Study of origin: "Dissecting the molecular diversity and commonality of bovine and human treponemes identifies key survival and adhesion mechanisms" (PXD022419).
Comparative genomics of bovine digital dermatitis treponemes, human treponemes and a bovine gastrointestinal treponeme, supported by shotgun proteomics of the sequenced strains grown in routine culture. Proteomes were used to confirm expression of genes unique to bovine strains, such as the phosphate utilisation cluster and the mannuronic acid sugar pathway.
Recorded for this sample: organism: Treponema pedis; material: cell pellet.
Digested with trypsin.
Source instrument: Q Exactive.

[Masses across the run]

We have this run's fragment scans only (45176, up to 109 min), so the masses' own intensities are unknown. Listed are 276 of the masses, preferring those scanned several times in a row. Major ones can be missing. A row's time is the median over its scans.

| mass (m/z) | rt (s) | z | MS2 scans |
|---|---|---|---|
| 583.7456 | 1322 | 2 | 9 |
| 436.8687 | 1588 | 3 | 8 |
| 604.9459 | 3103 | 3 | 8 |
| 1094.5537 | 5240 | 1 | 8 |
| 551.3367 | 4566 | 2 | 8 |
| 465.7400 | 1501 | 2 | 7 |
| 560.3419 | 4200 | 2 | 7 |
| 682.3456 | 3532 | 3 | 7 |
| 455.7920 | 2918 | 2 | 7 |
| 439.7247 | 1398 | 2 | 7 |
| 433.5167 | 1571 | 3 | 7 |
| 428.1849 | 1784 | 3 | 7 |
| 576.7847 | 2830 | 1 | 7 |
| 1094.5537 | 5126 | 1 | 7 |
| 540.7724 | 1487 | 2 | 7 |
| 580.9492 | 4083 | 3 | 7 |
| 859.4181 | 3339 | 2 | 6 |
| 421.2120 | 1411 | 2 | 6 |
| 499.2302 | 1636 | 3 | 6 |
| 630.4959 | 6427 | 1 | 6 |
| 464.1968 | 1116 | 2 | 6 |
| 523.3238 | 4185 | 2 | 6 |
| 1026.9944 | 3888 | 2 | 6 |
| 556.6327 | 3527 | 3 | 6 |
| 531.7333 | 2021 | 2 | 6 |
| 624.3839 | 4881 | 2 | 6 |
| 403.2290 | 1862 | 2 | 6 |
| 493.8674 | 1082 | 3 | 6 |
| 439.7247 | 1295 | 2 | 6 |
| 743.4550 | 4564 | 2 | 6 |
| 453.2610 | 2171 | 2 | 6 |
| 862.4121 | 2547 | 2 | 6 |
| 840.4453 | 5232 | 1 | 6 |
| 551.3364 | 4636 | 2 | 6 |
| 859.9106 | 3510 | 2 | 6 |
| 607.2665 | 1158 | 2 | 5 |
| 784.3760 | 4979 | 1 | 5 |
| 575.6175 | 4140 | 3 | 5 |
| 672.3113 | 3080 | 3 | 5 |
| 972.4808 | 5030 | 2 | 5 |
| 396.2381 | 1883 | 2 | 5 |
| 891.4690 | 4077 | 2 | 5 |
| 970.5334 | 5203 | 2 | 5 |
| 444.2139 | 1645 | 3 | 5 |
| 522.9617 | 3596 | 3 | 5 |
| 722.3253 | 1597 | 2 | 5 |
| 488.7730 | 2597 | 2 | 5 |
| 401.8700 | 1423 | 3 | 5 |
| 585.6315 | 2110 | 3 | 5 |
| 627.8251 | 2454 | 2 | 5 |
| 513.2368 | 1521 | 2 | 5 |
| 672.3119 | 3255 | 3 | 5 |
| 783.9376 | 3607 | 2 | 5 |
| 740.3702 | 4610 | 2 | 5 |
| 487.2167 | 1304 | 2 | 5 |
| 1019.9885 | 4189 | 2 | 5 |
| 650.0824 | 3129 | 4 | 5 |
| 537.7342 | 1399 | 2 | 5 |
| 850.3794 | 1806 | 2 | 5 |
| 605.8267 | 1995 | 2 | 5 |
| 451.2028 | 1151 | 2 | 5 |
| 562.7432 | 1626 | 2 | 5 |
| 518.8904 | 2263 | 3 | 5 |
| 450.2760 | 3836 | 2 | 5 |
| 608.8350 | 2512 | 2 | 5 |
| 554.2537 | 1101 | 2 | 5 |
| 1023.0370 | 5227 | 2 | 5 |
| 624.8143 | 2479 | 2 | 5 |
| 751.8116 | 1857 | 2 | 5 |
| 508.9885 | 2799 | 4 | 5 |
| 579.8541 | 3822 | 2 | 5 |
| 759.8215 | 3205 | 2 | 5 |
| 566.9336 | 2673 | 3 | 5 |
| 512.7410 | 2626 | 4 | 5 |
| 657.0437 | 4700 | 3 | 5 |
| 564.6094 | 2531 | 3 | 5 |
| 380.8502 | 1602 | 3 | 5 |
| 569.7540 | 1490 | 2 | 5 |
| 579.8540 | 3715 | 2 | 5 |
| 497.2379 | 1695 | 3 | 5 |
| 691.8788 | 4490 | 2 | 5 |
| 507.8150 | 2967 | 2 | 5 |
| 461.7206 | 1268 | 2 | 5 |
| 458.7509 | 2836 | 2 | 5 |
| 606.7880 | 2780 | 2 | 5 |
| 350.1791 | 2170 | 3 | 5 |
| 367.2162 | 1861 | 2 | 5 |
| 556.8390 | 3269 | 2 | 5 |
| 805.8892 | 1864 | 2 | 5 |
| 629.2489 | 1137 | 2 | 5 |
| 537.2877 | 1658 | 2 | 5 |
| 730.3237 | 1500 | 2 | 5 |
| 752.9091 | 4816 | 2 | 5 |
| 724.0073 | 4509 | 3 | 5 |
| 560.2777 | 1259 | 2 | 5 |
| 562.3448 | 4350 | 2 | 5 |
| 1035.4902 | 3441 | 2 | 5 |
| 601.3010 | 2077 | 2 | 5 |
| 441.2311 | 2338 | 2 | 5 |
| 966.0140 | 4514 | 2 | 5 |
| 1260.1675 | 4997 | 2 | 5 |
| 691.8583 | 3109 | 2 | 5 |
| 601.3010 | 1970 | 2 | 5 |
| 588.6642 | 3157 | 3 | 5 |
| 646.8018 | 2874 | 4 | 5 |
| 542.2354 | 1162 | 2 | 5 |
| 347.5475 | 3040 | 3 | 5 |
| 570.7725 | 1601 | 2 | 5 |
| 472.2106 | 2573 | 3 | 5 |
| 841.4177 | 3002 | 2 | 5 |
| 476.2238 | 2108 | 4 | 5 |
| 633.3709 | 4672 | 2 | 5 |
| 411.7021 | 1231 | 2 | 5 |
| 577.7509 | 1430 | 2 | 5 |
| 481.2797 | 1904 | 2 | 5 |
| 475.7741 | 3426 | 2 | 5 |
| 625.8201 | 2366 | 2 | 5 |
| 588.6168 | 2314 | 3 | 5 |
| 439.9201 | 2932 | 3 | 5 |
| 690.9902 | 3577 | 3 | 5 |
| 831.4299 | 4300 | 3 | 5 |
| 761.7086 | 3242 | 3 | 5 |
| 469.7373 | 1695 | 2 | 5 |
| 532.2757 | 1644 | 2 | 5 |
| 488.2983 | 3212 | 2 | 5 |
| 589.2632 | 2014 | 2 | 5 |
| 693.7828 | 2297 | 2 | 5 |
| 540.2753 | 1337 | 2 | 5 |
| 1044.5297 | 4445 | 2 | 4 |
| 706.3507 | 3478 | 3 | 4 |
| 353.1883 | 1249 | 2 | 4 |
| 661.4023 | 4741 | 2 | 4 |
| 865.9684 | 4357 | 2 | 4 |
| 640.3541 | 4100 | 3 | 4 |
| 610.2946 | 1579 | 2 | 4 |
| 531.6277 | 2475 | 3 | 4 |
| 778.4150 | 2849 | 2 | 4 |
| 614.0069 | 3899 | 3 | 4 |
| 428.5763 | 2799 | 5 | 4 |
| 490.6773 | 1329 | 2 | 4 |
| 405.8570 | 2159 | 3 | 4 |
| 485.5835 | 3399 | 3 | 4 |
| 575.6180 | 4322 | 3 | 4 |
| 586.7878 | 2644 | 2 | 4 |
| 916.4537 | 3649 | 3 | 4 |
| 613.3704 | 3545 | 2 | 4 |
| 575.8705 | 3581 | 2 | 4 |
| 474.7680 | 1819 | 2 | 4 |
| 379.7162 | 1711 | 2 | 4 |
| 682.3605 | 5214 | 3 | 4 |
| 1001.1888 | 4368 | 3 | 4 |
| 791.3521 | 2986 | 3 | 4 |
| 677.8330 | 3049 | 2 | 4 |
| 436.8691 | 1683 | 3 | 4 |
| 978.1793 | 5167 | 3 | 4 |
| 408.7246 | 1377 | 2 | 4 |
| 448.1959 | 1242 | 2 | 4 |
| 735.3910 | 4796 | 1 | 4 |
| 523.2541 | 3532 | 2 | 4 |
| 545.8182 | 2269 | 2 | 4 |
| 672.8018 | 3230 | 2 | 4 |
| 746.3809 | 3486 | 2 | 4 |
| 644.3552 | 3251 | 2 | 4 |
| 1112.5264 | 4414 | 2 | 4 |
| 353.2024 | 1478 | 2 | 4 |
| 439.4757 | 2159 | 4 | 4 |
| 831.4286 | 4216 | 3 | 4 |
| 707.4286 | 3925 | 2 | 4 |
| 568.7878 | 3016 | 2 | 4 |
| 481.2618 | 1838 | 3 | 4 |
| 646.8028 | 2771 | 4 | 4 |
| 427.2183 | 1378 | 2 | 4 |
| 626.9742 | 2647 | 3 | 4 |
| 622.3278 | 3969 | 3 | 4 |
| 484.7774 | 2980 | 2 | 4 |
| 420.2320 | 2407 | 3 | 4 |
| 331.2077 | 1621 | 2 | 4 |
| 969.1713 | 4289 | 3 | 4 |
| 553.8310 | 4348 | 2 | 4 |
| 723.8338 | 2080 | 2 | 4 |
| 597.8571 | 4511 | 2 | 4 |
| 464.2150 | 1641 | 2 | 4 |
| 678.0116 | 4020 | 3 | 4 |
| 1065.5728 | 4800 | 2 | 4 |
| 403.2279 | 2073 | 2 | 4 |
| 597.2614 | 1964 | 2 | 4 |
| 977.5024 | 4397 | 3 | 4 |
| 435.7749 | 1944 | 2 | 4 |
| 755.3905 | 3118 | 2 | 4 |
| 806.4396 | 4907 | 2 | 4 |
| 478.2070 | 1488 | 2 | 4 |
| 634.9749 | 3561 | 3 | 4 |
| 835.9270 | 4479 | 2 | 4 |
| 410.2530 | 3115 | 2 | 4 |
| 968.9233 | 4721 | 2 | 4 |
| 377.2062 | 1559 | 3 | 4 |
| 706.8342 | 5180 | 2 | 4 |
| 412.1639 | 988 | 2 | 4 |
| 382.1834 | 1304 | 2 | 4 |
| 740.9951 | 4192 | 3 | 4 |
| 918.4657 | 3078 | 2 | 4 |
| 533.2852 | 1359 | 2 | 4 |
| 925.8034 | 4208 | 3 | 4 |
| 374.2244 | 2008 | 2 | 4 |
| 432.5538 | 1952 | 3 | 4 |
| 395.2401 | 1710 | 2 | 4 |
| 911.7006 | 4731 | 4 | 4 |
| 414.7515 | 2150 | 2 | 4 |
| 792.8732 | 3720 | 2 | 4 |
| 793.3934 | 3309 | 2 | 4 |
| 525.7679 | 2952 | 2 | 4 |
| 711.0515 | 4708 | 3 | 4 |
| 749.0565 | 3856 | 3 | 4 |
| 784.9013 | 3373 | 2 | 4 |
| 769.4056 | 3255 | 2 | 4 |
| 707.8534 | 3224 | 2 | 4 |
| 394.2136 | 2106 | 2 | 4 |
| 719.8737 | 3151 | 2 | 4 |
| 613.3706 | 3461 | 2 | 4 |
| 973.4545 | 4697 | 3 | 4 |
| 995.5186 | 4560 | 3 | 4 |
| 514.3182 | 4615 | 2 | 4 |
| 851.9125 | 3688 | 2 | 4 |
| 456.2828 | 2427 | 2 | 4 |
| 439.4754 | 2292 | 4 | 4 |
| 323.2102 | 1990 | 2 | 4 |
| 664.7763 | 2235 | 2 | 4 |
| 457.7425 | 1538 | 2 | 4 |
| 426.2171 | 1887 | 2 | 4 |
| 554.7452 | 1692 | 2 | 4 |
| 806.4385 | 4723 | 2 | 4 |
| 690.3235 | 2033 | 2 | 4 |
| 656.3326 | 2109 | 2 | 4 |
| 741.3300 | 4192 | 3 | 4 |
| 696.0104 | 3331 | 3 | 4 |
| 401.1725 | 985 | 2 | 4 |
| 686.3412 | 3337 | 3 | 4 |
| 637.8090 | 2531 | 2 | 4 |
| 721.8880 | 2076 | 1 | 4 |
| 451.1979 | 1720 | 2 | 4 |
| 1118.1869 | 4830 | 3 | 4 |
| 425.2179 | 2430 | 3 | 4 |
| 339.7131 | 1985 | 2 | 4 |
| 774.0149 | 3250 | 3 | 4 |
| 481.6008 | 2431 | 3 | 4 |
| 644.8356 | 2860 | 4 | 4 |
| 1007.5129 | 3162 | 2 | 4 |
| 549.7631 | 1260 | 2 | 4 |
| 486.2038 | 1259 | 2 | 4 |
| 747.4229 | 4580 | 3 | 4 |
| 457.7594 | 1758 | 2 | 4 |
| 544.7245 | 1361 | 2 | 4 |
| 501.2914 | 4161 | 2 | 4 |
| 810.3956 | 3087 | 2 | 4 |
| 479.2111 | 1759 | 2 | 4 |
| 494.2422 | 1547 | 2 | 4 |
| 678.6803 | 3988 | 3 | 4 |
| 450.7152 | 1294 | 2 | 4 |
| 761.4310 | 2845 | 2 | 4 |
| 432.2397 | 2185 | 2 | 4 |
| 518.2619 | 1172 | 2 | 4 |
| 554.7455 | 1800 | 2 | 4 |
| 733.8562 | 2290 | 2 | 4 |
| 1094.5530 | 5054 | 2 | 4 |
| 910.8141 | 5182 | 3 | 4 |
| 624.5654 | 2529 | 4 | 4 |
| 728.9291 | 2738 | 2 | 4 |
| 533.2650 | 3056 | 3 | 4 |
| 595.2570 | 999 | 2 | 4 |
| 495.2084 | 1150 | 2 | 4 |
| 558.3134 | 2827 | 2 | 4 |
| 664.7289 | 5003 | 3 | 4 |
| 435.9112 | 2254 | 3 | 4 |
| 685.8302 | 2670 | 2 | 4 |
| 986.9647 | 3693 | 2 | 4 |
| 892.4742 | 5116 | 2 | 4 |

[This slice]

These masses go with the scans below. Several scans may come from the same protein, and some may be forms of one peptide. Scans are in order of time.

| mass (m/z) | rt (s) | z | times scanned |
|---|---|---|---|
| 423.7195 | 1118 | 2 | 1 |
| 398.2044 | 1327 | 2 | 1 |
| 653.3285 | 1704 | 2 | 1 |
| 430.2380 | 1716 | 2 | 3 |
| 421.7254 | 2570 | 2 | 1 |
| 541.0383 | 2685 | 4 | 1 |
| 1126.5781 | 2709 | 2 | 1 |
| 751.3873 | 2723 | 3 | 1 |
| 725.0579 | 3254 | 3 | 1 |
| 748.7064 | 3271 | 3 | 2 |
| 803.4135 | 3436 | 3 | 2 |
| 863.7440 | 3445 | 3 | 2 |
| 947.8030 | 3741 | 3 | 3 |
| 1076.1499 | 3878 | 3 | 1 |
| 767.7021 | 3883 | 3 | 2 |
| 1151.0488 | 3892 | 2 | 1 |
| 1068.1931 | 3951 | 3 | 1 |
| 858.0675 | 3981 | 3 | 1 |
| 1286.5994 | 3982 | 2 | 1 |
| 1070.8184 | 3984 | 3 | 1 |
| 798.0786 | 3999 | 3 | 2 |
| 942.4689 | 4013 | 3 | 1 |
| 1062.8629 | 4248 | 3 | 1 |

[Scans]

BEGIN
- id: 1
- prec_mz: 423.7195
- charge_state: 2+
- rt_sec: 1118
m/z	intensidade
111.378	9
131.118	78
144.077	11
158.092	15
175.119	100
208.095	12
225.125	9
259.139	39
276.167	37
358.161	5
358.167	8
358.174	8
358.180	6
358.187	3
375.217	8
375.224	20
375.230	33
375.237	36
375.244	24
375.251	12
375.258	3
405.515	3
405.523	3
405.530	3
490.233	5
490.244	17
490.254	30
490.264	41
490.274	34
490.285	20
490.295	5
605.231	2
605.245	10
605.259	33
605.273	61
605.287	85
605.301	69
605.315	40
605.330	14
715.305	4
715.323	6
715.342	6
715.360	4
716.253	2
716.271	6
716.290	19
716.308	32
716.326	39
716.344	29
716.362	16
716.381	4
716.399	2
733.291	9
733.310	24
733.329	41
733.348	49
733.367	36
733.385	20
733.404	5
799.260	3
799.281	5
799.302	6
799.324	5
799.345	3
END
Identified fragments: y1-17 = 158.092, y1 = 175.119, b2-17 = 225.125, y2-17 = 259.139, y2 = 276.167, y6-18^2 = 358.174, y3 = 375.237, y4 = 490.264, y5 = 605.287, y6-18 = 715.342, y6-17 = 716.326, y6 = 733.348
Candidates, best first: {"IQDDVTR": 0.99}
Source protein: Glycine reductase complex proprotein GrdE2 (grdE-2, S6A1E5, Treponema pedis)

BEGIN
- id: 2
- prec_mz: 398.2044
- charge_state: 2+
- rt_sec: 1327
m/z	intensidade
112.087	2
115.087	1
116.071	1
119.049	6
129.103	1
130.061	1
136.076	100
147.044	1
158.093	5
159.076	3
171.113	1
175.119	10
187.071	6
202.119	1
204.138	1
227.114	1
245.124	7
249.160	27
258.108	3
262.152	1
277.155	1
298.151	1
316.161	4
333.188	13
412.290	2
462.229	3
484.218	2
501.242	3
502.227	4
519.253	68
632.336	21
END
Identified fragments: Imm-R-17 = 112.087, Imm-Y = 136.076, y1-17 = 158.093, internal AS = 159.076, internal LG = 171.113, y1 = 175.119, internal GE = 187.071, y2-17 = 245.124, a2 = 249.160, internal GEA = 258.108, y2 = 262.152, b2 = 277.155, y3 = 333.188, y4 = 462.229, y5-18 = 501.242, y5-17 = 502.227, y5 = 519.253, y6 = 632.336
Candidates, best first: {"YLGEASR": 0.99}
Source protein: Glycine reductase complex proprotein GrdE2 (grdE-2, S6A1E5, Treponema pedis)

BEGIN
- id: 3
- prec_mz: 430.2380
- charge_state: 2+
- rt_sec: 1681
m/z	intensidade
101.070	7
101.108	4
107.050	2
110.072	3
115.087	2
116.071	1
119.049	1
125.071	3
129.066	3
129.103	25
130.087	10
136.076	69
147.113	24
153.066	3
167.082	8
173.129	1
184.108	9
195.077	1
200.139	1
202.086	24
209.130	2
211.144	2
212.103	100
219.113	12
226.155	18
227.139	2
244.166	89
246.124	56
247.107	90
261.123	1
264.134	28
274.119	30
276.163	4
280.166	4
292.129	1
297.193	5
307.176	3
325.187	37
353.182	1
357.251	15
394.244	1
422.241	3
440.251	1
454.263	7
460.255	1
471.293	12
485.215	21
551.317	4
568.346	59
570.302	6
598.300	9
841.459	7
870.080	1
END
Identified fragments: a1 = 101.070, Imm-K = 101.108, y1-18 = 129.103, y1-17 = 130.087, Imm-Y = 136.076, y1 = 147.113, internal PN-28 = 184.108, internal LP = 211.144, internal PN = 212.103, y2-18 = 226.155, y2-17 = 227.139, y2 = 244.166, internal YP = 261.123, a2 = 264.134, b2-18 = 274.119, y5-17^2 = 276.163, b2 = 292.129, internal PNL = 325.187, y3 = 357.251, internal PNLP = 422.241, y4-17 = 454.263, y4 = 471.293, b4-18 = 485.215, y5-17 = 551.317, y5 = 568.346, b5-18 = 598.300
Candidates, best first: {"QYPNLPK": 0.99}
Source protein: Glycine reductase complex proprotein GrdE2 (grdE-2, S6A1E5, Treponema pedis)

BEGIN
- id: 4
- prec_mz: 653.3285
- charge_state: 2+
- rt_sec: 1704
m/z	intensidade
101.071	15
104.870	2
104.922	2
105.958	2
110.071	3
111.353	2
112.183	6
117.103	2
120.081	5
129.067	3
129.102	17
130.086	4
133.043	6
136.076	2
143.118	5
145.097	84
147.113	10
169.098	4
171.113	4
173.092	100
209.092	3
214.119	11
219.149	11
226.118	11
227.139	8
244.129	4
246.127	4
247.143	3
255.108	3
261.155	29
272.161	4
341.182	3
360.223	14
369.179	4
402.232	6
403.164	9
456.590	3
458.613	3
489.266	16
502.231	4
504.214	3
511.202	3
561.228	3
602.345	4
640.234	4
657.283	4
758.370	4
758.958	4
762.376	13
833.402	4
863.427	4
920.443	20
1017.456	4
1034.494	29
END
Identified fragments: y1-18 = 129.102, y1-17 = 130.086, Imm-C(cam) = 133.043, internal AV-28 = 143.118, a2 = 145.097, y1 = 147.113, internal AV = 171.113, b2 = 173.092, internal VN = 214.119, y2-17 = 244.129, y2 = 261.155, b3 = 272.161, y3 = 360.223, b4-17 = 369.179, internal C[+57.0215]LE = 403.164, y4 = 489.266, internal C[+57.0215]LEV = 502.231, internal TC[+57.0215]LE = 504.214, y5 = 602.345, y6 = 762.376, y7 = 863.427, y8 = 920.443, y9-17 = 1017.456, y9 = 1034.494
Candidates, best first: {"TAVNGTC[+57.0215]LEVNK": 0.99}
Source protein: Glycine reductase complex proprotein GrdE2 (grdE-2, S6A1E5, Treponema pedis)

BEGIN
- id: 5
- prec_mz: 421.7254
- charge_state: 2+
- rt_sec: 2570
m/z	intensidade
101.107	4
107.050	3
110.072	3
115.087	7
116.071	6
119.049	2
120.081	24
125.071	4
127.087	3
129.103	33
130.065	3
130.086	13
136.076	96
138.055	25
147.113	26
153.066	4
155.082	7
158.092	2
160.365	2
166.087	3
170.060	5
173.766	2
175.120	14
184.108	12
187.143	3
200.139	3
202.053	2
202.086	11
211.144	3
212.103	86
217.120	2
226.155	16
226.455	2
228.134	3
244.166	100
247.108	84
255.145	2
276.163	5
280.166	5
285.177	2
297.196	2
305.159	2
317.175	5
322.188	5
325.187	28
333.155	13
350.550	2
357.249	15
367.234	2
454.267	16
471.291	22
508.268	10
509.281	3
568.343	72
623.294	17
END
Relative to scan 3, the neutral mass is about 17.03 Da lighter. Recurring here: scan 3's y1, y2, y3, y4 and y5.
Identified fragments: Imm-K = 101.107, y1-18 = 129.103, y1-17 = 130.086, Imm-Y = 136.076, y1 = 147.113, internal PN-28 = 184.108, internal NL-28 = 200.139, internal LP = 211.144, internal PN = 212.103, y2-18 = 226.155, internal NL = 228.134, y2 = 244.166, a2 = 247.108, y5-17^2 = 276.163, internal PNL = 325.187, y3 = 357.249, y4-17 = 454.267, y4 = 471.291, y5 = 568.343
Candidates, best first: {"[-17.0265]-QYPNLPK": 0.99}
Source protein: Glycine reductase complex proprotein GrdE2 (grdE-2, S6A1E5, Treponema pedis)

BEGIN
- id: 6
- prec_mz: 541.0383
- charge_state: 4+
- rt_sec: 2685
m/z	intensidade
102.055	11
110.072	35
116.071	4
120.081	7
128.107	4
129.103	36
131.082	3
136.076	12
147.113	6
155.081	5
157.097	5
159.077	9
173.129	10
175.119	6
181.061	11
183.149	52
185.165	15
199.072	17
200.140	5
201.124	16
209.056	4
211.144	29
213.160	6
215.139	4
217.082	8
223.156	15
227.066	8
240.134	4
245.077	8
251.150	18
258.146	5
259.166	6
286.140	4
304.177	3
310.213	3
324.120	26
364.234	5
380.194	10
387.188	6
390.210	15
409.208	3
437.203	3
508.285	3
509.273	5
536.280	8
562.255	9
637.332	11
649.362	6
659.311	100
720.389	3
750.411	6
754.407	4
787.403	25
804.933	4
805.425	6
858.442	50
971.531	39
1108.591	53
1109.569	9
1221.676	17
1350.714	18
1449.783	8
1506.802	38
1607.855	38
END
Identified fragments: a1 = 102.055, Imm-H = 110.072, internal GV-28 = 129.103, internal TG-28 = 131.082, internal PG = 155.081, internal GV = 157.097, internal TG = 159.077, internal VT-28 = 173.129, y1 = 175.119, internal PL-28 = 183.149, internal LV-28 = 185.165, internal AK = 200.140, internal VT = 201.124, internal PL = 211.144, internal LV = 213.160, a2 = 217.082, internal LH-28 = 223.156, b2-18 = 227.066, internal VTG-18 = 240.134, b2 = 245.077, internal LH = 251.150, internal VTG = 258.146, internal GVE = 286.140, internal PLV = 310.213, b3-18 = 324.120, internal LHI = 364.234, internal ELH = 380.194, internal TGVE = 387.188, y3 = 390.210, b4-18 = 437.203, y5 = 562.255, y6 = 659.311, y7 = 787.403, y8 = 858.442, y9 = 971.531, y10 = 1108.591, y11 = 1221.676, y12 = 1350.714, y13 = 1449.783, y14 = 1506.802, y15 = 1607.855
Candidates, best first: {"EDPLVTGVELHIAKPGDNTR": 0.99}
Source protein: Glycine reductase complex proprotein GrdE2 (grdE-2, S6A1E5, Treponema pedis)

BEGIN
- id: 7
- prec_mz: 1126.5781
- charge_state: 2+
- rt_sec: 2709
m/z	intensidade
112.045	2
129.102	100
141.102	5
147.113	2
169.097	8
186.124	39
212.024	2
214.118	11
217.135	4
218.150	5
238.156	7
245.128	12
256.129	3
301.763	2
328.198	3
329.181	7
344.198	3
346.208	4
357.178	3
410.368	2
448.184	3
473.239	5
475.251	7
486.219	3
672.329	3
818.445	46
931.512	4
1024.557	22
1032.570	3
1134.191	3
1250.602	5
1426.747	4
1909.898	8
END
Identified fragments: y1-18 = 129.102, y1 = 147.113, a2 = 186.124, b2 = 214.118, y2 = 218.150, internal PAS = 256.129, y3-18 = 328.198, y3-17 = 329.181, internal PFV = 344.198, y3 = 346.208, internal VEQ = 357.178, internal PFVE = 473.239, y4 = 475.251, internal PASTE = 486.219, y7 = 818.445, y9 = 1032.570
Candidates, best first: {"NVKPASTETYETLPFVEQAK": 0.90}
Source protein: Glycine reductase complex proprotein GrdE2 (grdE-2, S6A1E5, Treponema pedis)

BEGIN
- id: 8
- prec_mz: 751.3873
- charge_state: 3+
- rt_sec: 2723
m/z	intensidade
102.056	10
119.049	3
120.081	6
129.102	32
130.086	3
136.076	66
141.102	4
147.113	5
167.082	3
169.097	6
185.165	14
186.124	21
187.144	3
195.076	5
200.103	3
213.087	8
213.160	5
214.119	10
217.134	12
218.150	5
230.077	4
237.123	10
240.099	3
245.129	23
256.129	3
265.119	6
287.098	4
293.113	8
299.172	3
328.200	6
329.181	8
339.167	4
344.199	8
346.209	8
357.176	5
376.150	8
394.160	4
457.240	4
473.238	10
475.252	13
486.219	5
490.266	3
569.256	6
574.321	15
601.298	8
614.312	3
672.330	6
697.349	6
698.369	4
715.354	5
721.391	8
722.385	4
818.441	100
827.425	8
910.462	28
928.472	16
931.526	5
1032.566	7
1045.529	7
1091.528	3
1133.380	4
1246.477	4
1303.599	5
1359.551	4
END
The same neutral mass as scan 7, at another charge and at about the same time. Recurring here: scan 7's b2, y1, y2, y3, y4, y7 and y9.
Identified fragments: Imm-E = 102.056, Imm-F = 120.081, y1-18 = 129.102, y1-17 = 130.086, Imm-Y = 136.076, internal PA-28 = 141.102, y1 = 147.113, internal PA = 169.097, a2 = 186.124, internal QA = 200.103, b2 = 214.119, internal PF-28 = 217.134, y2 = 218.150, internal TY-28 = 237.123, internal PF = 245.129, internal PAS = 256.129, internal TY = 265.119, internal YE = 293.113, b6^2 = 299.172, y3-18 = 328.200, y3-17 = 329.181, internal VEQ-18 = 339.167, internal PFV = 344.199, y3 = 346.209, internal VEQ = 357.176, internal ETY-18 = 376.150, internal ETY = 394.160, y4-18 = 457.240, internal PFVE = 473.238, y4 = 475.252, internal PASTE = 486.219, y5 = 574.321, internal PFVEQ = 601.298, y6 = 721.391, y7 = 818.441, b8 = 827.425, b9-18 = 910.462, b9 = 928.472, y8 = 931.526, y9 = 1032.566, b10 = 1091.528
Candidates, best first: {"NVKPASTETYETLPFVEQAK": 0.99}
Source protein: Glycine reductase complex proprotein GrdE2 (grdE-2, S6A1E5, Treponema pedis)

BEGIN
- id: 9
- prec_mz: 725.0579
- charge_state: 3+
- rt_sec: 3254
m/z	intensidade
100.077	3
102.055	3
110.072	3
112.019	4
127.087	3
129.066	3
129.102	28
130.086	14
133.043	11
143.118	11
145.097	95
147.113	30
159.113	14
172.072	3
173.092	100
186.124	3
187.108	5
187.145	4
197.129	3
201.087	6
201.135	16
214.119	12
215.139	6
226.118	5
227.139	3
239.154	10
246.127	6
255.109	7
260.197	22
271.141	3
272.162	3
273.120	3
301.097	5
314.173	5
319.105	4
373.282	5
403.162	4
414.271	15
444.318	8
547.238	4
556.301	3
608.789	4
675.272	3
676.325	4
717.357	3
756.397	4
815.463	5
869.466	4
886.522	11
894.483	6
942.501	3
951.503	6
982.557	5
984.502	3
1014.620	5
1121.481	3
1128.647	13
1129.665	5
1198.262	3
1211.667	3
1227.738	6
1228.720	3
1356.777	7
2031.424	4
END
Against scan 4, the neutral mass is about 867.51 Da heavier. The peaks in common include that scan's b2, b3 and y1. Moved by the same mass: that scan's y3 to 1227.738 (y11 here), y4 to 1356.777 (y12 here).
Identified fragments: Imm-E = 102.055, y1-18 = 129.102, y1-17 = 130.086, Imm-C(cam) = 133.043, a2 = 145.097, y1 = 147.113, internal NG = 172.072, b2 = 173.092, internal VN-28 = 186.124, y3^2 = 187.145, internal AE = 201.087, internal VN = 214.119, internal NGT-18 = 255.109, y2 = 260.197, internal VNG = 271.141, b3 = 272.162, internal NGT = 273.120, internal GTC[+57.0215]-18 = 301.097, internal AEL = 314.173, internal GTC[+57.0215] = 319.105, y3 = 373.282, internal C[+57.0215]LE = 403.162, y4 = 444.318, y8 = 886.522, y16^2 = 894.483, y17-18^2 = 942.501, y17^2 = 951.503, y9 = 1014.620, y11 = 1227.738, y12 = 1356.777
Candidates, best first: {"TAVNGTC[+57.0215]LEVNKAELEALIK": 0.99}
Source protein: Glycine reductase complex proprotein GrdE2 (grdE-2, S6A1E5, Treponema pedis)

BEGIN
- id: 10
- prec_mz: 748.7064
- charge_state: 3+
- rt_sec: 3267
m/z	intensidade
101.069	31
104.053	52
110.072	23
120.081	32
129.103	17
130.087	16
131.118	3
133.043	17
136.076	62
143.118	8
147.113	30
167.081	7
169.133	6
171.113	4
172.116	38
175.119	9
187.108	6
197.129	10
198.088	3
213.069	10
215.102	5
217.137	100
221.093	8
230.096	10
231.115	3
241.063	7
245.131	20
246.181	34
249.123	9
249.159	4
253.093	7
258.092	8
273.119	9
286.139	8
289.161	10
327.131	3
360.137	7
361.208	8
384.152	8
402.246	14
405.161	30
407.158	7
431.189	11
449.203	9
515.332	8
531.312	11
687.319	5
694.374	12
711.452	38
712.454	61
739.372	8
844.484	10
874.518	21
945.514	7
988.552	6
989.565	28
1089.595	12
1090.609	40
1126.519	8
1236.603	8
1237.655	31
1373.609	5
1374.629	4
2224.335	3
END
Identified fragments: Imm-Q = 101.069, Imm-M = 104.053, Imm-H = 110.072, y1-18 = 129.103, y1-17 = 130.087, Imm-Y = 136.076, y1 = 147.113, a2 = 217.137, b2 = 245.131, y2 = 246.181, internal SQG = 273.119, internal GID = 286.139, y3 = 361.208, internal YYG = 384.152, internal YGID = 449.203, y5 = 531.312, y11^2 = 687.319, y6 = 694.374
Candidates, best first: {"MLQSQGLLHDTYYYGIDVK": 0.90}
Source protein: Glycine reductase complex proprotein GrdE2 (grdE-2, S6A1E5, Treponema pedis)

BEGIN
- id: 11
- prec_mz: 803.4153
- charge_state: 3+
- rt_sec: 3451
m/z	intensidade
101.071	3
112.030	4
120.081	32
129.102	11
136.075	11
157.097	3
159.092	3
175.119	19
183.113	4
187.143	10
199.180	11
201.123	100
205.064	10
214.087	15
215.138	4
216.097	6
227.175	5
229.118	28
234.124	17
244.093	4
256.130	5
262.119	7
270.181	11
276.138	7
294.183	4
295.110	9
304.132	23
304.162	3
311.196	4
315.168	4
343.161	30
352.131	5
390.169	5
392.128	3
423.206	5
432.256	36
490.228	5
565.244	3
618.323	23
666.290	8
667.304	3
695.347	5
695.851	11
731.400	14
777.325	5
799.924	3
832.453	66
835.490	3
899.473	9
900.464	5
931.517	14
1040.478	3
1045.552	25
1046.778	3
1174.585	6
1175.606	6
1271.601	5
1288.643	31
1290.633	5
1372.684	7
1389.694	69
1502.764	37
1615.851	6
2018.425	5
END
Identified fragments: Imm-F = 120.081, internal GV-28 = 129.102, internal GV = 157.097, y1 = 175.119, internal IT-28 = 187.143, internal II-28 = 199.180, a2 = 201.123, internal M[+15.9949]G = 205.064, internal IT = 215.138, internal TN = 216.097, internal II = 227.175, b2 = 229.118, internal NF-28 = 234.124, internal NE = 244.093, internal NF = 262.119, internal GVI = 270.181, internal FM[+15.9949] = 295.110, internal M[+15.9949]GV = 304.132, y2 = 304.162, a3 = 315.168, b3 = 343.161, internal FM[+15.9949]G = 352.131, y3 = 432.256, b4 = 490.228, y5 = 618.323, y12^2 = 695.347, y6 = 731.400, y14-17^2 = 799.924, y7 = 832.453, y8 = 931.517, y9 = 1045.552, y10 = 1174.585, y11-17 = 1271.601, y11 = 1288.643, y12-17 = 1372.684, y12 = 1389.694, y13 = 1502.764, y14 = 1615.851
Candidates, best first: {"DINFM[+15.9949]GVIITNENVTLADKER": 0.90}
Source protein: Glycine reductase complex proprotein GrdE2 (grdE-2, S6A1E5, Treponema pedis)

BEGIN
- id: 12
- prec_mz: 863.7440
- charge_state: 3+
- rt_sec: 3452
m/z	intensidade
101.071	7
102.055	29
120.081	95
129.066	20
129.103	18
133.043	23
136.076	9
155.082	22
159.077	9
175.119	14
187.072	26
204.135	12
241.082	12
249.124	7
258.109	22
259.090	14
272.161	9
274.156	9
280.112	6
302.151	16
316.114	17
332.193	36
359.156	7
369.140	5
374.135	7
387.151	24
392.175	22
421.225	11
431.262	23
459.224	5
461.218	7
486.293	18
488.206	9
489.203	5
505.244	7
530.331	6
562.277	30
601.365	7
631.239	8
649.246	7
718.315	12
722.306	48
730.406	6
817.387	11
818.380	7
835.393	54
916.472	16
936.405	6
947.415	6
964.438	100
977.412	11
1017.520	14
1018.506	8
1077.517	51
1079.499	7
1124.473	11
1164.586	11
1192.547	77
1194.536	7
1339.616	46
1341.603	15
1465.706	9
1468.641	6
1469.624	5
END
Identified fragments: Imm-E = 102.055, Imm-F = 120.081, y1-18 = 129.103, a1 = 133.043, y2 = 204.135, internal FPG = 302.151, internal GEE = 316.114, y4 = 332.193, y9-18^2 = 421.225, y5 = 431.262, b9^2 = 489.203, y6 = 530.331, y7 = 601.365, b7 = 718.315, y8 = 730.406, b8 = 817.387, y10 = 916.472, b9 = 977.412, y11 = 1017.520, b10 = 1124.473, y12 = 1164.586, y15 = 1465.706
Candidates, best first: {"C[+57.0215]KVEGSGVC[+57.0215]FPGFFTGEEAVVGAGK": 0.99}
Source protein: Glycine reductase complex proprotein GrdE2 (grdE-2, S6A1E5, Treponema pedis)
Another precursor seems to contribute: AGEEFDIELC[+57.0215]GLGC[+57.0215]R (2+, m/z 863.38): b2 = 129.066, y1 = 175.119, b3 = 258.109, b4 = 387.151, y5 = 562.277, b6 = 649.246, y6 = 722.306, y7 = 835.393, y8 = 964.438, y9 = 1077.517, y10 = 1192.547, y11 = 1339.616

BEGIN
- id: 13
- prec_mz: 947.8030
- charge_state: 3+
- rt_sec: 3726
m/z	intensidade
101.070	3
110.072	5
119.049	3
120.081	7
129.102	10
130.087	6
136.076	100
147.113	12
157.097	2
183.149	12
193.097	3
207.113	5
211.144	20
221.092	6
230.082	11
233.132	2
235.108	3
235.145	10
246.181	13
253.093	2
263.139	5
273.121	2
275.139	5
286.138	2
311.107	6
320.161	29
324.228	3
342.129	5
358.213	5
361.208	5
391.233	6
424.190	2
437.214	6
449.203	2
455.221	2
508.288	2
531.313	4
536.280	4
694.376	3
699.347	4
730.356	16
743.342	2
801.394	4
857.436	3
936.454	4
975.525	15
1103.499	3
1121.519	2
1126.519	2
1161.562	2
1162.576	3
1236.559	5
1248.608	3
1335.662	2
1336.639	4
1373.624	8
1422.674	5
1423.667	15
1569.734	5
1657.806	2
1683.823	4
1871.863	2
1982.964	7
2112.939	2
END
Relative to scan 10, the neutral mass is about 597.29 Da heavier. Shared peaks include that scan's y1, y2, y3, y5 and y6.
Identified fragments: Imm-Q = 101.070, Imm-H = 110.072, a2 = 129.102, y1-17 = 130.087, Imm-Y = 136.076, y1 = 147.113, b2 = 157.097, internal GY-28 = 193.097, internal GY = 221.092, internal YV-28 = 235.145, y2 = 246.181, internal HD = 253.093, internal YV = 263.139, internal SQG = 273.121, internal GID = 286.138, internal YM[+15.9949] = 311.107, b3 = 320.161, y3 = 361.208, internal YM[+15.9949]L = 424.190, internal YGID = 449.203, y5 = 531.313, y6 = 694.376, y7 = 857.436, y16^2 = 936.454, y11 = 1373.624, y17-17 = 1982.964
Candidates, best first: {"VGYVYM[+15.9949]LQSQGLLHDTYYYGIDVK": 0.90}
Source protein: Glycine reductase complex proprotein GrdE2 (grdE-2, S6A1E5, Treponema pedis)

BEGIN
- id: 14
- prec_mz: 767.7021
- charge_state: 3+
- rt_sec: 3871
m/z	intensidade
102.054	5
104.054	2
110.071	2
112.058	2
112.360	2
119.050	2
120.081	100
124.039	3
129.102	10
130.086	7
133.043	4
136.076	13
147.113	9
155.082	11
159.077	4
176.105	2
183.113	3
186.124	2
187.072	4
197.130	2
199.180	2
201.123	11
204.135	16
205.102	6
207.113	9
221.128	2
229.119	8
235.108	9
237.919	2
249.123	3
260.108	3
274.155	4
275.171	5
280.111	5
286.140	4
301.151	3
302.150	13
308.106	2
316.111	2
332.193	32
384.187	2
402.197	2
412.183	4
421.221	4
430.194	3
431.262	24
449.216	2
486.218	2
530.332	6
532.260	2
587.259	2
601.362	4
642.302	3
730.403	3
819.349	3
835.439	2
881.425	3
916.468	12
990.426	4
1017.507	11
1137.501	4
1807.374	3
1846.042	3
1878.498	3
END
Compared with scan 12, this peptide measures about 288.13 Da lighter. Recurring here: that scan's y2, y4, y5, y6, y7, y8, y10 and y11. Shifted by that mass: scan 12's b7 to 430.194 (b5 here).
Identified fragments: Imm-E = 102.054, Imm-F = 120.081, y1-18 = 129.102, y1-17 = 130.086, Imm-C(cam) = 133.043, y1 = 147.113, internal PG = 155.082, internal TG = 159.077, y2-18 = 186.124, internal EG = 187.072, a2 = 201.123, y2 = 204.135, internal FT-28 = 221.128, b2 = 229.119, internal FT = 249.123, internal VC[+57.0215] = 260.108, y3 = 275.171, internal C[+57.0215]F-28 = 280.111, b3 = 286.140, internal GSGV = 301.151, internal FPG = 302.150, internal C[+57.0215]F = 308.106, internal GEE = 316.111, y4 = 332.193, a5 = 402.197, b5-18 = 412.183, y9-18^2 = 421.221, b5 = 430.194, y5 = 431.262, internal FPGF = 449.216, y6 = 530.332, y7 = 601.362, y8 = 730.403, y10 = 916.468, b10 = 990.426, y11 = 1017.507, b11 = 1137.501
Candidates, best first: {"VEGSGVC[+57.0215]FPGFFTGEEAVVGAGK": 0.99}
Source protein: Glycine reductase complex proprotein GrdE2 (grdE-2, S6A1E5, Treponema pedis)

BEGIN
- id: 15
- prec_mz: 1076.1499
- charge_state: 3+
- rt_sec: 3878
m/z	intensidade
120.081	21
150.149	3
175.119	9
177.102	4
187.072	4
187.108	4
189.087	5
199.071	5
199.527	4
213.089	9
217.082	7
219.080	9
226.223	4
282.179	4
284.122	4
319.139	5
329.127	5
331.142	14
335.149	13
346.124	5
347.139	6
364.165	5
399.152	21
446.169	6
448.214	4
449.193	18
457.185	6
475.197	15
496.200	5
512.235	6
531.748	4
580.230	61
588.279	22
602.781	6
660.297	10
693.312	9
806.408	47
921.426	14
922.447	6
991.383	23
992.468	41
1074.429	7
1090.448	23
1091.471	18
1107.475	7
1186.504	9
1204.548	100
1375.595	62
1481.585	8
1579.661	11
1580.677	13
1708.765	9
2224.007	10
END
Identified fragments: Imm-F = 120.081, y1 = 175.119, internal DA = 187.072, internal VS = 187.108, internal SE-28 = 189.087, internal SE-18 = 199.071, internal PD = 213.089, internal SE = 217.082, b2 = 219.080, internal PDA = 284.122, a3 = 319.139, b3-18 = 329.127, internal LGC[+57.0215] = 331.142, y2 = 335.149, internal SEE = 346.124, b3 = 347.139, internal PDAD = 399.152, internal LGC[+57.0215]D = 446.169, y3 = 449.193, b4-18 = 457.185, b4 = 475.197, internal PDADL = 512.235, y4 = 580.230, b5 = 588.279, y10^2 = 602.781, y5 = 693.312, y6 = 806.408, y7 = 921.426, b9 = 991.383, y8 = 992.468, b10 = 1090.448, y9 = 1107.475, b11-17 = 1186.504, y10 = 1204.548, y12 = 1375.595, y15 = 1708.765
Candidates, best first: {"M[+15.9949]AQQLGC[+57.0215]DAVIVSEEGFGNPDADLIMNC[+57.0215]R": 0.99}
Source protein: Glycine reductase complex proprotein GrdE2 (grdE-2, S6A1E5, Treponema pedis)

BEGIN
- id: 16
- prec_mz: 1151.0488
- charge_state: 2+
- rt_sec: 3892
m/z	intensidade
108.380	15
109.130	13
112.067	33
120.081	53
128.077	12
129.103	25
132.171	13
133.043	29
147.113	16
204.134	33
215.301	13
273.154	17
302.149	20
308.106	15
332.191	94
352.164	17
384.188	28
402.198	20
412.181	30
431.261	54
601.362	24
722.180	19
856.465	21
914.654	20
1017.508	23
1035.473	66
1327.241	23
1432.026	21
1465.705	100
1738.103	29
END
Same neutral mass as scan 14, at another charge and at about the same time. Recurring here: scan 14's y1, y2, y4, y5, y7 and y11.
Identified fragments: Imm-F = 120.081, y1-18 = 129.103, Imm-C(cam) = 133.043, y1 = 147.113, y2 = 204.134, internal FPG = 302.149, internal C[+57.0215]F = 308.106, y4 = 332.191, internal GFF = 352.164, b5-18 = 412.181, y5 = 431.261, y7 = 601.362, y11 = 1017.508, y15 = 1465.705
Candidates, best first: {"VEGSGVC[+57.0215]FPGFFTGEEAVVGAGK": 0.90}
Source protein: Glycine reductase complex proprotein GrdE2 (grdE-2, S6A1E5, Treponema pedis)

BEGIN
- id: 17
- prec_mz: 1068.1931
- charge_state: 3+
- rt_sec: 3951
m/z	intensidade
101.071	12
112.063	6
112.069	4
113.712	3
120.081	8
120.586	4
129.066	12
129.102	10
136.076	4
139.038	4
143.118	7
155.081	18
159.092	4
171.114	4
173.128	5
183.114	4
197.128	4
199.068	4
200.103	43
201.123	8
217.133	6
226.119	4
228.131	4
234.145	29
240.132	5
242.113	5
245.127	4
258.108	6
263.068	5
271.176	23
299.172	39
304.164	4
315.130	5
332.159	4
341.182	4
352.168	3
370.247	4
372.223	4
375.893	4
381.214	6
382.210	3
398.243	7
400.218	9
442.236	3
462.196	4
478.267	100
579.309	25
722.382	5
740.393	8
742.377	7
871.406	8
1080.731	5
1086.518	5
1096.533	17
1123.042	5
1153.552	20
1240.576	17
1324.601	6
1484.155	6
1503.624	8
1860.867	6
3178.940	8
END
Identified fragments: a2 = 101.071, Imm-F = 120.081, b2 = 129.066, y1-18 = 129.102, Imm-Y = 136.076, internal AV-28 = 143.118, internal GP = 155.081, internal AV = 171.114, internal VT-28 = 173.128, internal VT-18 = 183.114, b3 = 200.103, internal VT = 201.123, internal PF-28 = 217.133, internal PGA = 226.119, y2 = 234.145, internal SGP = 242.113, internal PF = 245.127, internal QE = 258.108, internal DM[+15.9949] = 263.068, a4 = 271.176, b4 = 299.172, internal VGF = 304.164, internal QEG = 315.130, internal PFS = 332.159, a5 = 370.247, y3 = 381.214, b5 = 398.243, internal GFQE = 462.196, y4 = 478.267, y5 = 579.309, b9-18 = 740.393, y6 = 742.377, y10 = 1096.533, y11 = 1153.552, y12 = 1240.576
Candidates, best first: {"GAAVVTTGTVVGFQEGIIDM[+15.9949]SGPGAEYTPFSK": 0.90}
Source protein: Glycine reductase complex proprotein GrdE2 (grdE-2, S6A1E5, Treponema pedis)

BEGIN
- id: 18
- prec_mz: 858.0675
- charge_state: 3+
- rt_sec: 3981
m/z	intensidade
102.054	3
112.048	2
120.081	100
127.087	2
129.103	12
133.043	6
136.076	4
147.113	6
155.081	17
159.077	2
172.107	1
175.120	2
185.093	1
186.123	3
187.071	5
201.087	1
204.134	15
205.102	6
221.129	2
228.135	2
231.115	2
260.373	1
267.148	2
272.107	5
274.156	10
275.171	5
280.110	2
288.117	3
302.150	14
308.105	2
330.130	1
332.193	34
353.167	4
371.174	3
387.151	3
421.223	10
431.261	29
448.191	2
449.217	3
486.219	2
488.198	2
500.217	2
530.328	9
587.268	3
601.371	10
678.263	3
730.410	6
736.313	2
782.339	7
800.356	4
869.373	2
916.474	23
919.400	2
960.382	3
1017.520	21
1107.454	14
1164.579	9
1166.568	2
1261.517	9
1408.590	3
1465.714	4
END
Relative to scan 12, the neutral mass is about 17.03 Da lighter. The peaks in common include scan 12's y5, y6, y7, y8, y10, y11, y12 and y15. Shifted by that mass: that scan's b8 to 800.356, b9 to 960.382, b10 to 1107.454.
Identified fragments: Imm-E = 102.054, Imm-F = 120.081, internal PG-28 = 127.087, y1-18 = 129.103, Imm-C(cam) = 133.043, y1 = 147.113, internal PG = 155.081, internal TG = 159.077, y2-18 = 186.123, internal EG = 187.071, internal EA = 201.087, y2 = 204.134, internal VGA = 228.135, b2 = 272.107, y3 = 275.171, internal C[+57.0215]F-28 = 280.110, internal TGE = 288.117, internal FPG = 302.150, internal C[+57.0215]F = 308.105, internal EEA = 330.130, y4 = 332.193, b3-18 = 353.167, b3 = 371.174, internal GEEA = 387.151, y9-18^2 = 421.223, y5 = 431.261, internal FPGF = 449.217, b4 = 500.217, y6 = 530.328, y7 = 601.371, y8 = 730.410, b8-18 = 782.339, b8 = 800.356, y10 = 916.474, b9 = 960.382, y11 = 1017.520, b10 = 1107.454, y12 = 1164.579, b12 = 1261.517, b13 = 1408.590, y15 = 1465.714
Candidates, best first: {"C[+39.9949]KVEGSGVC[+57.0215]FPGFFTGEEAVVGAGK": 0.75}
Source protein: Glycine reductase complex proprotein GrdE2 (grdE-2, S6A1E5, Treponema pedis), if the peptide is right

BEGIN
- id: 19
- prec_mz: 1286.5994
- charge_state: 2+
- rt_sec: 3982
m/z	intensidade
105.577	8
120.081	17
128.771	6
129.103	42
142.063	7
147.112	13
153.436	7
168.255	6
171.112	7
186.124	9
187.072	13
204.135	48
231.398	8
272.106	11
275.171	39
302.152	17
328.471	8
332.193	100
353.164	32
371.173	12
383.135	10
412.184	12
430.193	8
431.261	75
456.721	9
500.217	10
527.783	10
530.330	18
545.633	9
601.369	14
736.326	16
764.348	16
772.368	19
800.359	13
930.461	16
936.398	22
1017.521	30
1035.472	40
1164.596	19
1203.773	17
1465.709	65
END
Against scan 12, the neutral mass is about 17.03 Da lighter. The peaks in common include that scan's y2, y4, y5, y6, y7, y11, y12 and y15. Shifted by that mass: that scan's b8 to 800.359.
Identified fragments: Imm-F = 120.081, y1-18 = 129.103, y1 = 147.112, internal AV = 171.112, y2-18 = 186.124, internal EG = 187.072, y2 = 204.135, b2 = 272.106, y3 = 275.171, internal FPG = 302.152, y4 = 332.193, b3-18 = 353.164, b3 = 371.173, y5 = 431.261, b4 = 500.217, y6 = 530.330, y7 = 601.369, a8 = 772.368, b8 = 800.359, y11 = 1017.521, y12 = 1164.596, y15 = 1465.709
Candidates, best first: {"C[+39.9949]KVEGSGVC[+57.0215]FPGFFTGEEAVVGAGK": 0.75}
Source protein: Glycine reductase complex proprotein GrdE2 (grdE-2, S6A1E5, Treponema pedis), if the peptide is right

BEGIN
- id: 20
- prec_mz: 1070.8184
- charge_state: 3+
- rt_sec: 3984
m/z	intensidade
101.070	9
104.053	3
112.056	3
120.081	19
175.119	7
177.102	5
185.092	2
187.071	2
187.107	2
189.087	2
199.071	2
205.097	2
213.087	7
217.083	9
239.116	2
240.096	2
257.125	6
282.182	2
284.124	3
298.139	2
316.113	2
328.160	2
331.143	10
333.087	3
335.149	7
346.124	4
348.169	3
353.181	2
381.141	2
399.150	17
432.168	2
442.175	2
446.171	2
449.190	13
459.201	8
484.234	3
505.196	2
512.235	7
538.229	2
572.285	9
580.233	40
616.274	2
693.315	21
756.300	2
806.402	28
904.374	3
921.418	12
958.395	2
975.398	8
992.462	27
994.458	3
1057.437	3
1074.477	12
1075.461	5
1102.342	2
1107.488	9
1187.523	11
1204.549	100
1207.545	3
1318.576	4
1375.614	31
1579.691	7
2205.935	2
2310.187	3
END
Compared with scan 15, this peptide measures about 15.99 Da lighter. Shared peaks include scan 15's y4, y5, y6, y7, y8, y9, y10 and y12. Shifted by that mass: that scan's b3 to 331.143, b4 to 459.201, b5 to 572.285, b9 to 975.398, b10 to 1074.477.
Identified fragments: Imm-Q = 101.070, Imm-M = 104.053, Imm-F = 120.081, y1 = 175.119, internal GF-28 = 177.102, internal PD-28 = 185.092, internal DA = 187.071, internal VS = 187.107, internal SE-28 = 189.087, internal SE-18 = 199.071, internal GF = 205.097, internal PD = 213.087, internal SE = 217.083, internal QQ = 257.125, internal PDA = 284.124, internal EEG = 316.113, internal AQQ = 328.160, b3 = 331.143, internal GC[+57.0215]D = 333.087, y2 = 335.149, internal SEE = 346.124, internal PDAD = 399.150, y3-17 = 432.168, b4-17 = 442.175, internal LGC[+57.0215]D = 446.171, y3 = 449.190, b4 = 459.201, internal PDADL = 512.235, b5 = 572.285, y4 = 580.233, y5 = 693.315, y6 = 806.402, b8 = 904.374, y7 = 921.418, b9 = 975.398, y8 = 992.462, b10-17 = 1057.437, b10 = 1074.477, y9 = 1107.488, y10-17 = 1187.523, y10 = 1204.549, y11 = 1318.576, y12 = 1375.614, y14 = 1579.691
Candidates, best first: {"MAQQLGC[+57.0215]DAVIVSEEGFGNPDADLIMNC[+57.0215]R": 0.99}
Source protein: Glycine reductase complex proprotein GrdE2 (grdE-2, S6A1E5, Treponema pedis)

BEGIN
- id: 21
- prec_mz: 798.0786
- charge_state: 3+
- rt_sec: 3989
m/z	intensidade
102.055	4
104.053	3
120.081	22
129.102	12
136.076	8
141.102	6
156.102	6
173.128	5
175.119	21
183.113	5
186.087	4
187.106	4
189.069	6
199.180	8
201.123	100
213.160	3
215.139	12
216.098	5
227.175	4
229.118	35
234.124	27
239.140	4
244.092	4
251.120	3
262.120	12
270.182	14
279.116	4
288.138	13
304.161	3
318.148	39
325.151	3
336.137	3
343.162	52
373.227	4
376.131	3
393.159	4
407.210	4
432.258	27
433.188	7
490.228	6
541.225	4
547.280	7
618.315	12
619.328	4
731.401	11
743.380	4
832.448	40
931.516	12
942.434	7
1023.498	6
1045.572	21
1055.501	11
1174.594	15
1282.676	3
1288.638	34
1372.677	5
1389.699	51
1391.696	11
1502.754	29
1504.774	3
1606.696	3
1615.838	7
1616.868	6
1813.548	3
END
Compared with scan 11, the neutral mass is about 16.01 Da lighter. Shared peaks include scan 11's y7, y8, y9, y10, y11, y12, y13 and y14.
Identified fragments: Imm-E = 102.055, Imm-M = 104.053, Imm-F = 120.081, y1 = 175.119, internal MG = 189.069, internal II-28 = 199.180, a2 = 201.123, internal VI = 213.160, internal IT = 215.139, internal TN = 216.098, internal II = 227.175, b2 = 229.118, internal NF-28 = 234.124, internal NE = 244.092, internal FM-28 = 251.120, internal NF = 262.120, internal GVI = 270.182, internal FM = 279.116, internal MGV = 288.138, y2 = 304.161, b3-18 = 325.151, internal FMG = 336.137, b3 = 343.162, internal NFM = 393.159, y3 = 432.258, b4 = 490.228, y4 = 547.280, y5 = 618.315, y6 = 731.401, y13-17^2 = 743.380, y7 = 832.448, y8 = 931.516, y9 = 1045.572, y10 = 1174.594, y11 = 1288.638, y12-17 = 1372.677, y12 = 1389.699, y13 = 1502.754, y14 = 1615.838
Candidates, best first: {"DINFMGVIITNENVTLADKER": 0.99}
Source protein: Glycine reductase complex proprotein GrdE2 (grdE-2, S6A1E5, Treponema pedis)

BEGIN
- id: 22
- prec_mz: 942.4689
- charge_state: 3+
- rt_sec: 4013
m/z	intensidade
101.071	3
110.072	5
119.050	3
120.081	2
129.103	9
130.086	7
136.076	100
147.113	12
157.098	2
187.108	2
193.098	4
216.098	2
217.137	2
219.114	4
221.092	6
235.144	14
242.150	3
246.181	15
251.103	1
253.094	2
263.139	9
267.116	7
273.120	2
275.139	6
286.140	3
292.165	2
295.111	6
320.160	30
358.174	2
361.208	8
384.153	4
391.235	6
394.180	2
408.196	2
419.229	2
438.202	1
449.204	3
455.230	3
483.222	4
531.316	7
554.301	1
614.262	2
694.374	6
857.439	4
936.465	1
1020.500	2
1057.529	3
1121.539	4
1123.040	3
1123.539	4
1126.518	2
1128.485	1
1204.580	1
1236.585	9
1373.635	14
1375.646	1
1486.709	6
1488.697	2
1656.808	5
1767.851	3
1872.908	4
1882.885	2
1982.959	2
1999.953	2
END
Relative to scan 13, the neutral mass is about 16.00 Da lighter. The peaks in common include that scan's y1, y2, y3, y5, y6, y7, y11 and y16^2.
Identified fragments: Imm-Q = 101.071, Imm-H = 110.072, a2 = 129.103, y1-17 = 130.086, Imm-Y = 136.076, y1 = 147.113, b2 = 157.098, internal GY-28 = 193.098, internal QS = 216.098, internal GY = 221.092, internal YV-28 = 235.144, internal LQ = 242.150, y2 = 246.181, internal HD = 253.094, internal YV = 263.139, internal YM-28 = 267.116, internal SQG = 273.120, internal GID = 286.140, a3 = 292.165, internal YM = 295.111, b3 = 320.160, y3 = 361.208, internal YYG = 384.153, a4 = 391.235, internal VYM = 394.180, internal YML = 408.196, b4 = 419.229, internal YGID = 449.204, internal GYVY = 483.222, y5 = 531.316, y6 = 694.374, y7 = 857.439, y16^2 = 936.465, y8 = 1020.500, y9 = 1121.539, y10 = 1236.585, y11 = 1373.635, y12 = 1486.709, y14 = 1656.808, y15-17 = 1767.851, y17-17 = 1982.959, y17 = 1999.953
Candidates, best first: {"VGYVYMLQSQGLLHDTYYYGIDVK": 0.99}
Source protein: Glycine reductase complex proprotein GrdE2 (grdE-2, S6A1E5, Treponema pedis)

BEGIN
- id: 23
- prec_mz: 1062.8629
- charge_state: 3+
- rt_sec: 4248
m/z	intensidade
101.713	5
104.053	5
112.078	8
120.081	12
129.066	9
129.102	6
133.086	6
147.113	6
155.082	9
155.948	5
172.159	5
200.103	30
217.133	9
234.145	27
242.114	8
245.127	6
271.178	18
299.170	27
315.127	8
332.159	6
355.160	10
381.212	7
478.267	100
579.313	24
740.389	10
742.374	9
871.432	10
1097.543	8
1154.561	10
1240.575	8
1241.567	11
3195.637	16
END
Relative to scan 17, the neutral mass is about 15.99 Da lighter. Recurring here: scan 17's b3, b4, y2, y3, y4, y5, y6 and y12.
Identified fragments: Imm-M = 104.053, Imm-F = 120.081, b2 = 129.066, y1-18 = 129.102, y1 = 147.113, internal GP = 155.082, b3 = 200.103, internal PF-28 = 217.133, y2 = 234.145, internal SGP = 242.114, internal PF = 245.127, a4 = 271.178, b4 = 299.170, internal QEG = 315.127, internal PFS = 332.159, internal PGAE = 355.160, y3 = 381.212, y4 = 478.267, y5 = 579.313, b9-18 = 740.389, y6 = 742.374, y7 = 871.432, y12 = 1240.575
Candidates, best first: {"GAAVVTTGTVVGFQEGIIDMSGPGAEYTPFSK": 0.90}
Source protein: Glycine reductase complex proprotein GrdE2 (grdE-2, S6A1E5, Treponema pedis)

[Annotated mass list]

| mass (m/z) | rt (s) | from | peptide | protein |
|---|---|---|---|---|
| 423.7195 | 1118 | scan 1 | IQDDVTR | grdE-2 |
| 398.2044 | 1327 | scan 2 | YLGEASR | grdE-2 |
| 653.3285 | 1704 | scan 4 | TAVNGTC[+57.0215]LEVNK | grdE-2 |
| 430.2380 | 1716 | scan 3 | QYPNLPK | grdE-2 |
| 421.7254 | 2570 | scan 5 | [-17.0265]-QYPNLPK | grdE-2 |
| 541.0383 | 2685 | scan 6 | EDPLVTGVELHIAKPGDNTR | grdE-2 |
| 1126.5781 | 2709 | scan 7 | NVKPASTETYETLPFVEQAK | grdE-2 |
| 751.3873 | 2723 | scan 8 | NVKPASTETYETLPFVEQAK | grdE-2 |
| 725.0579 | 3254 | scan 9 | TAVNGTC[+57.0215]LEVNKAELEALIK | grdE-2 |
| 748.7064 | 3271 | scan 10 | MLQSQGLLHDTYYYGIDVK | grdE-2 |
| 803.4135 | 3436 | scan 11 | DINFM[+15.9949]GVIITNENVTLADKER | grdE-2 |
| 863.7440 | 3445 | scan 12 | C[+57.0215]KVEGSGVC[+57.0215]FPGFFTGEEAVVGAGK | grdE-2 |
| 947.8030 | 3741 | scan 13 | VGYVYM[+15.9949]LQSQGLLHDTYYYGIDVK | grdE-2 |
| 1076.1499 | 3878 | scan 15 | M[+15.9949]AQQLGC[+57.0215]DAVIVSEEGFGNPDADLIMNC[+57.0215]R | grdE-2 |
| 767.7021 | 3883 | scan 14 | VEGSGVC[+57.0215]FPGFFTGEEAVVGAGK | grdE-2 |
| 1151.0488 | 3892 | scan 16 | VEGSGVC[+57.0215]FPGFFTGEEAVVGAGK | grdE-2 |
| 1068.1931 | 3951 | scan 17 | GAAVVTTGTVVGFQEGIIDM[+15.9949]SGPGAEYTPFSK | grdE-2 |
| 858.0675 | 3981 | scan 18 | C[+39.9949]KVEGSGVC[+57.0215]FPGFFTGEEAVVGAGK (uncertain) | grdE-2, if the peptide is right |
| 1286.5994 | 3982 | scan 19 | C[+39.9949]KVEGSGVC[+57.0215]FPGFFTGEEAVVGAGK (uncertain) | grdE-2, if the peptide is right |
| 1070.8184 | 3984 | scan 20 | MAQQLGC[+57.0215]DAVIVSEEGFGNPDADLIMNC[+57.0215]R | grdE-2 |
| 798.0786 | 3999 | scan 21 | DINFMGVIITNENVTLADKER | grdE-2 |
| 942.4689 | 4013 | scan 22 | VGYVYMLQSQGLLHDTYYYGIDVK | grdE-2 |
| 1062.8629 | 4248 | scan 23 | GAAVVTTGTVVGFQEGIIDMSGPGAEYTPFSK | grdE-2 |

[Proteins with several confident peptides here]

- Scans 1, 2, 3, 4, 5, 6, 7, 8, 9, 10, 11, 12, 13, 14, 15, 16, 17, 20, 21, 22 and 23: 14 peptides of Glycine reductase complex proprotein GrdE2 (grdE-2, S6A1E5, Treponema pedis). These scans cover residues 7-46, 58-82, 88-119, 129-135, 152-209, 259-279 and 287-315 of its 417 residues. Scans 18 and 19 may belong here too.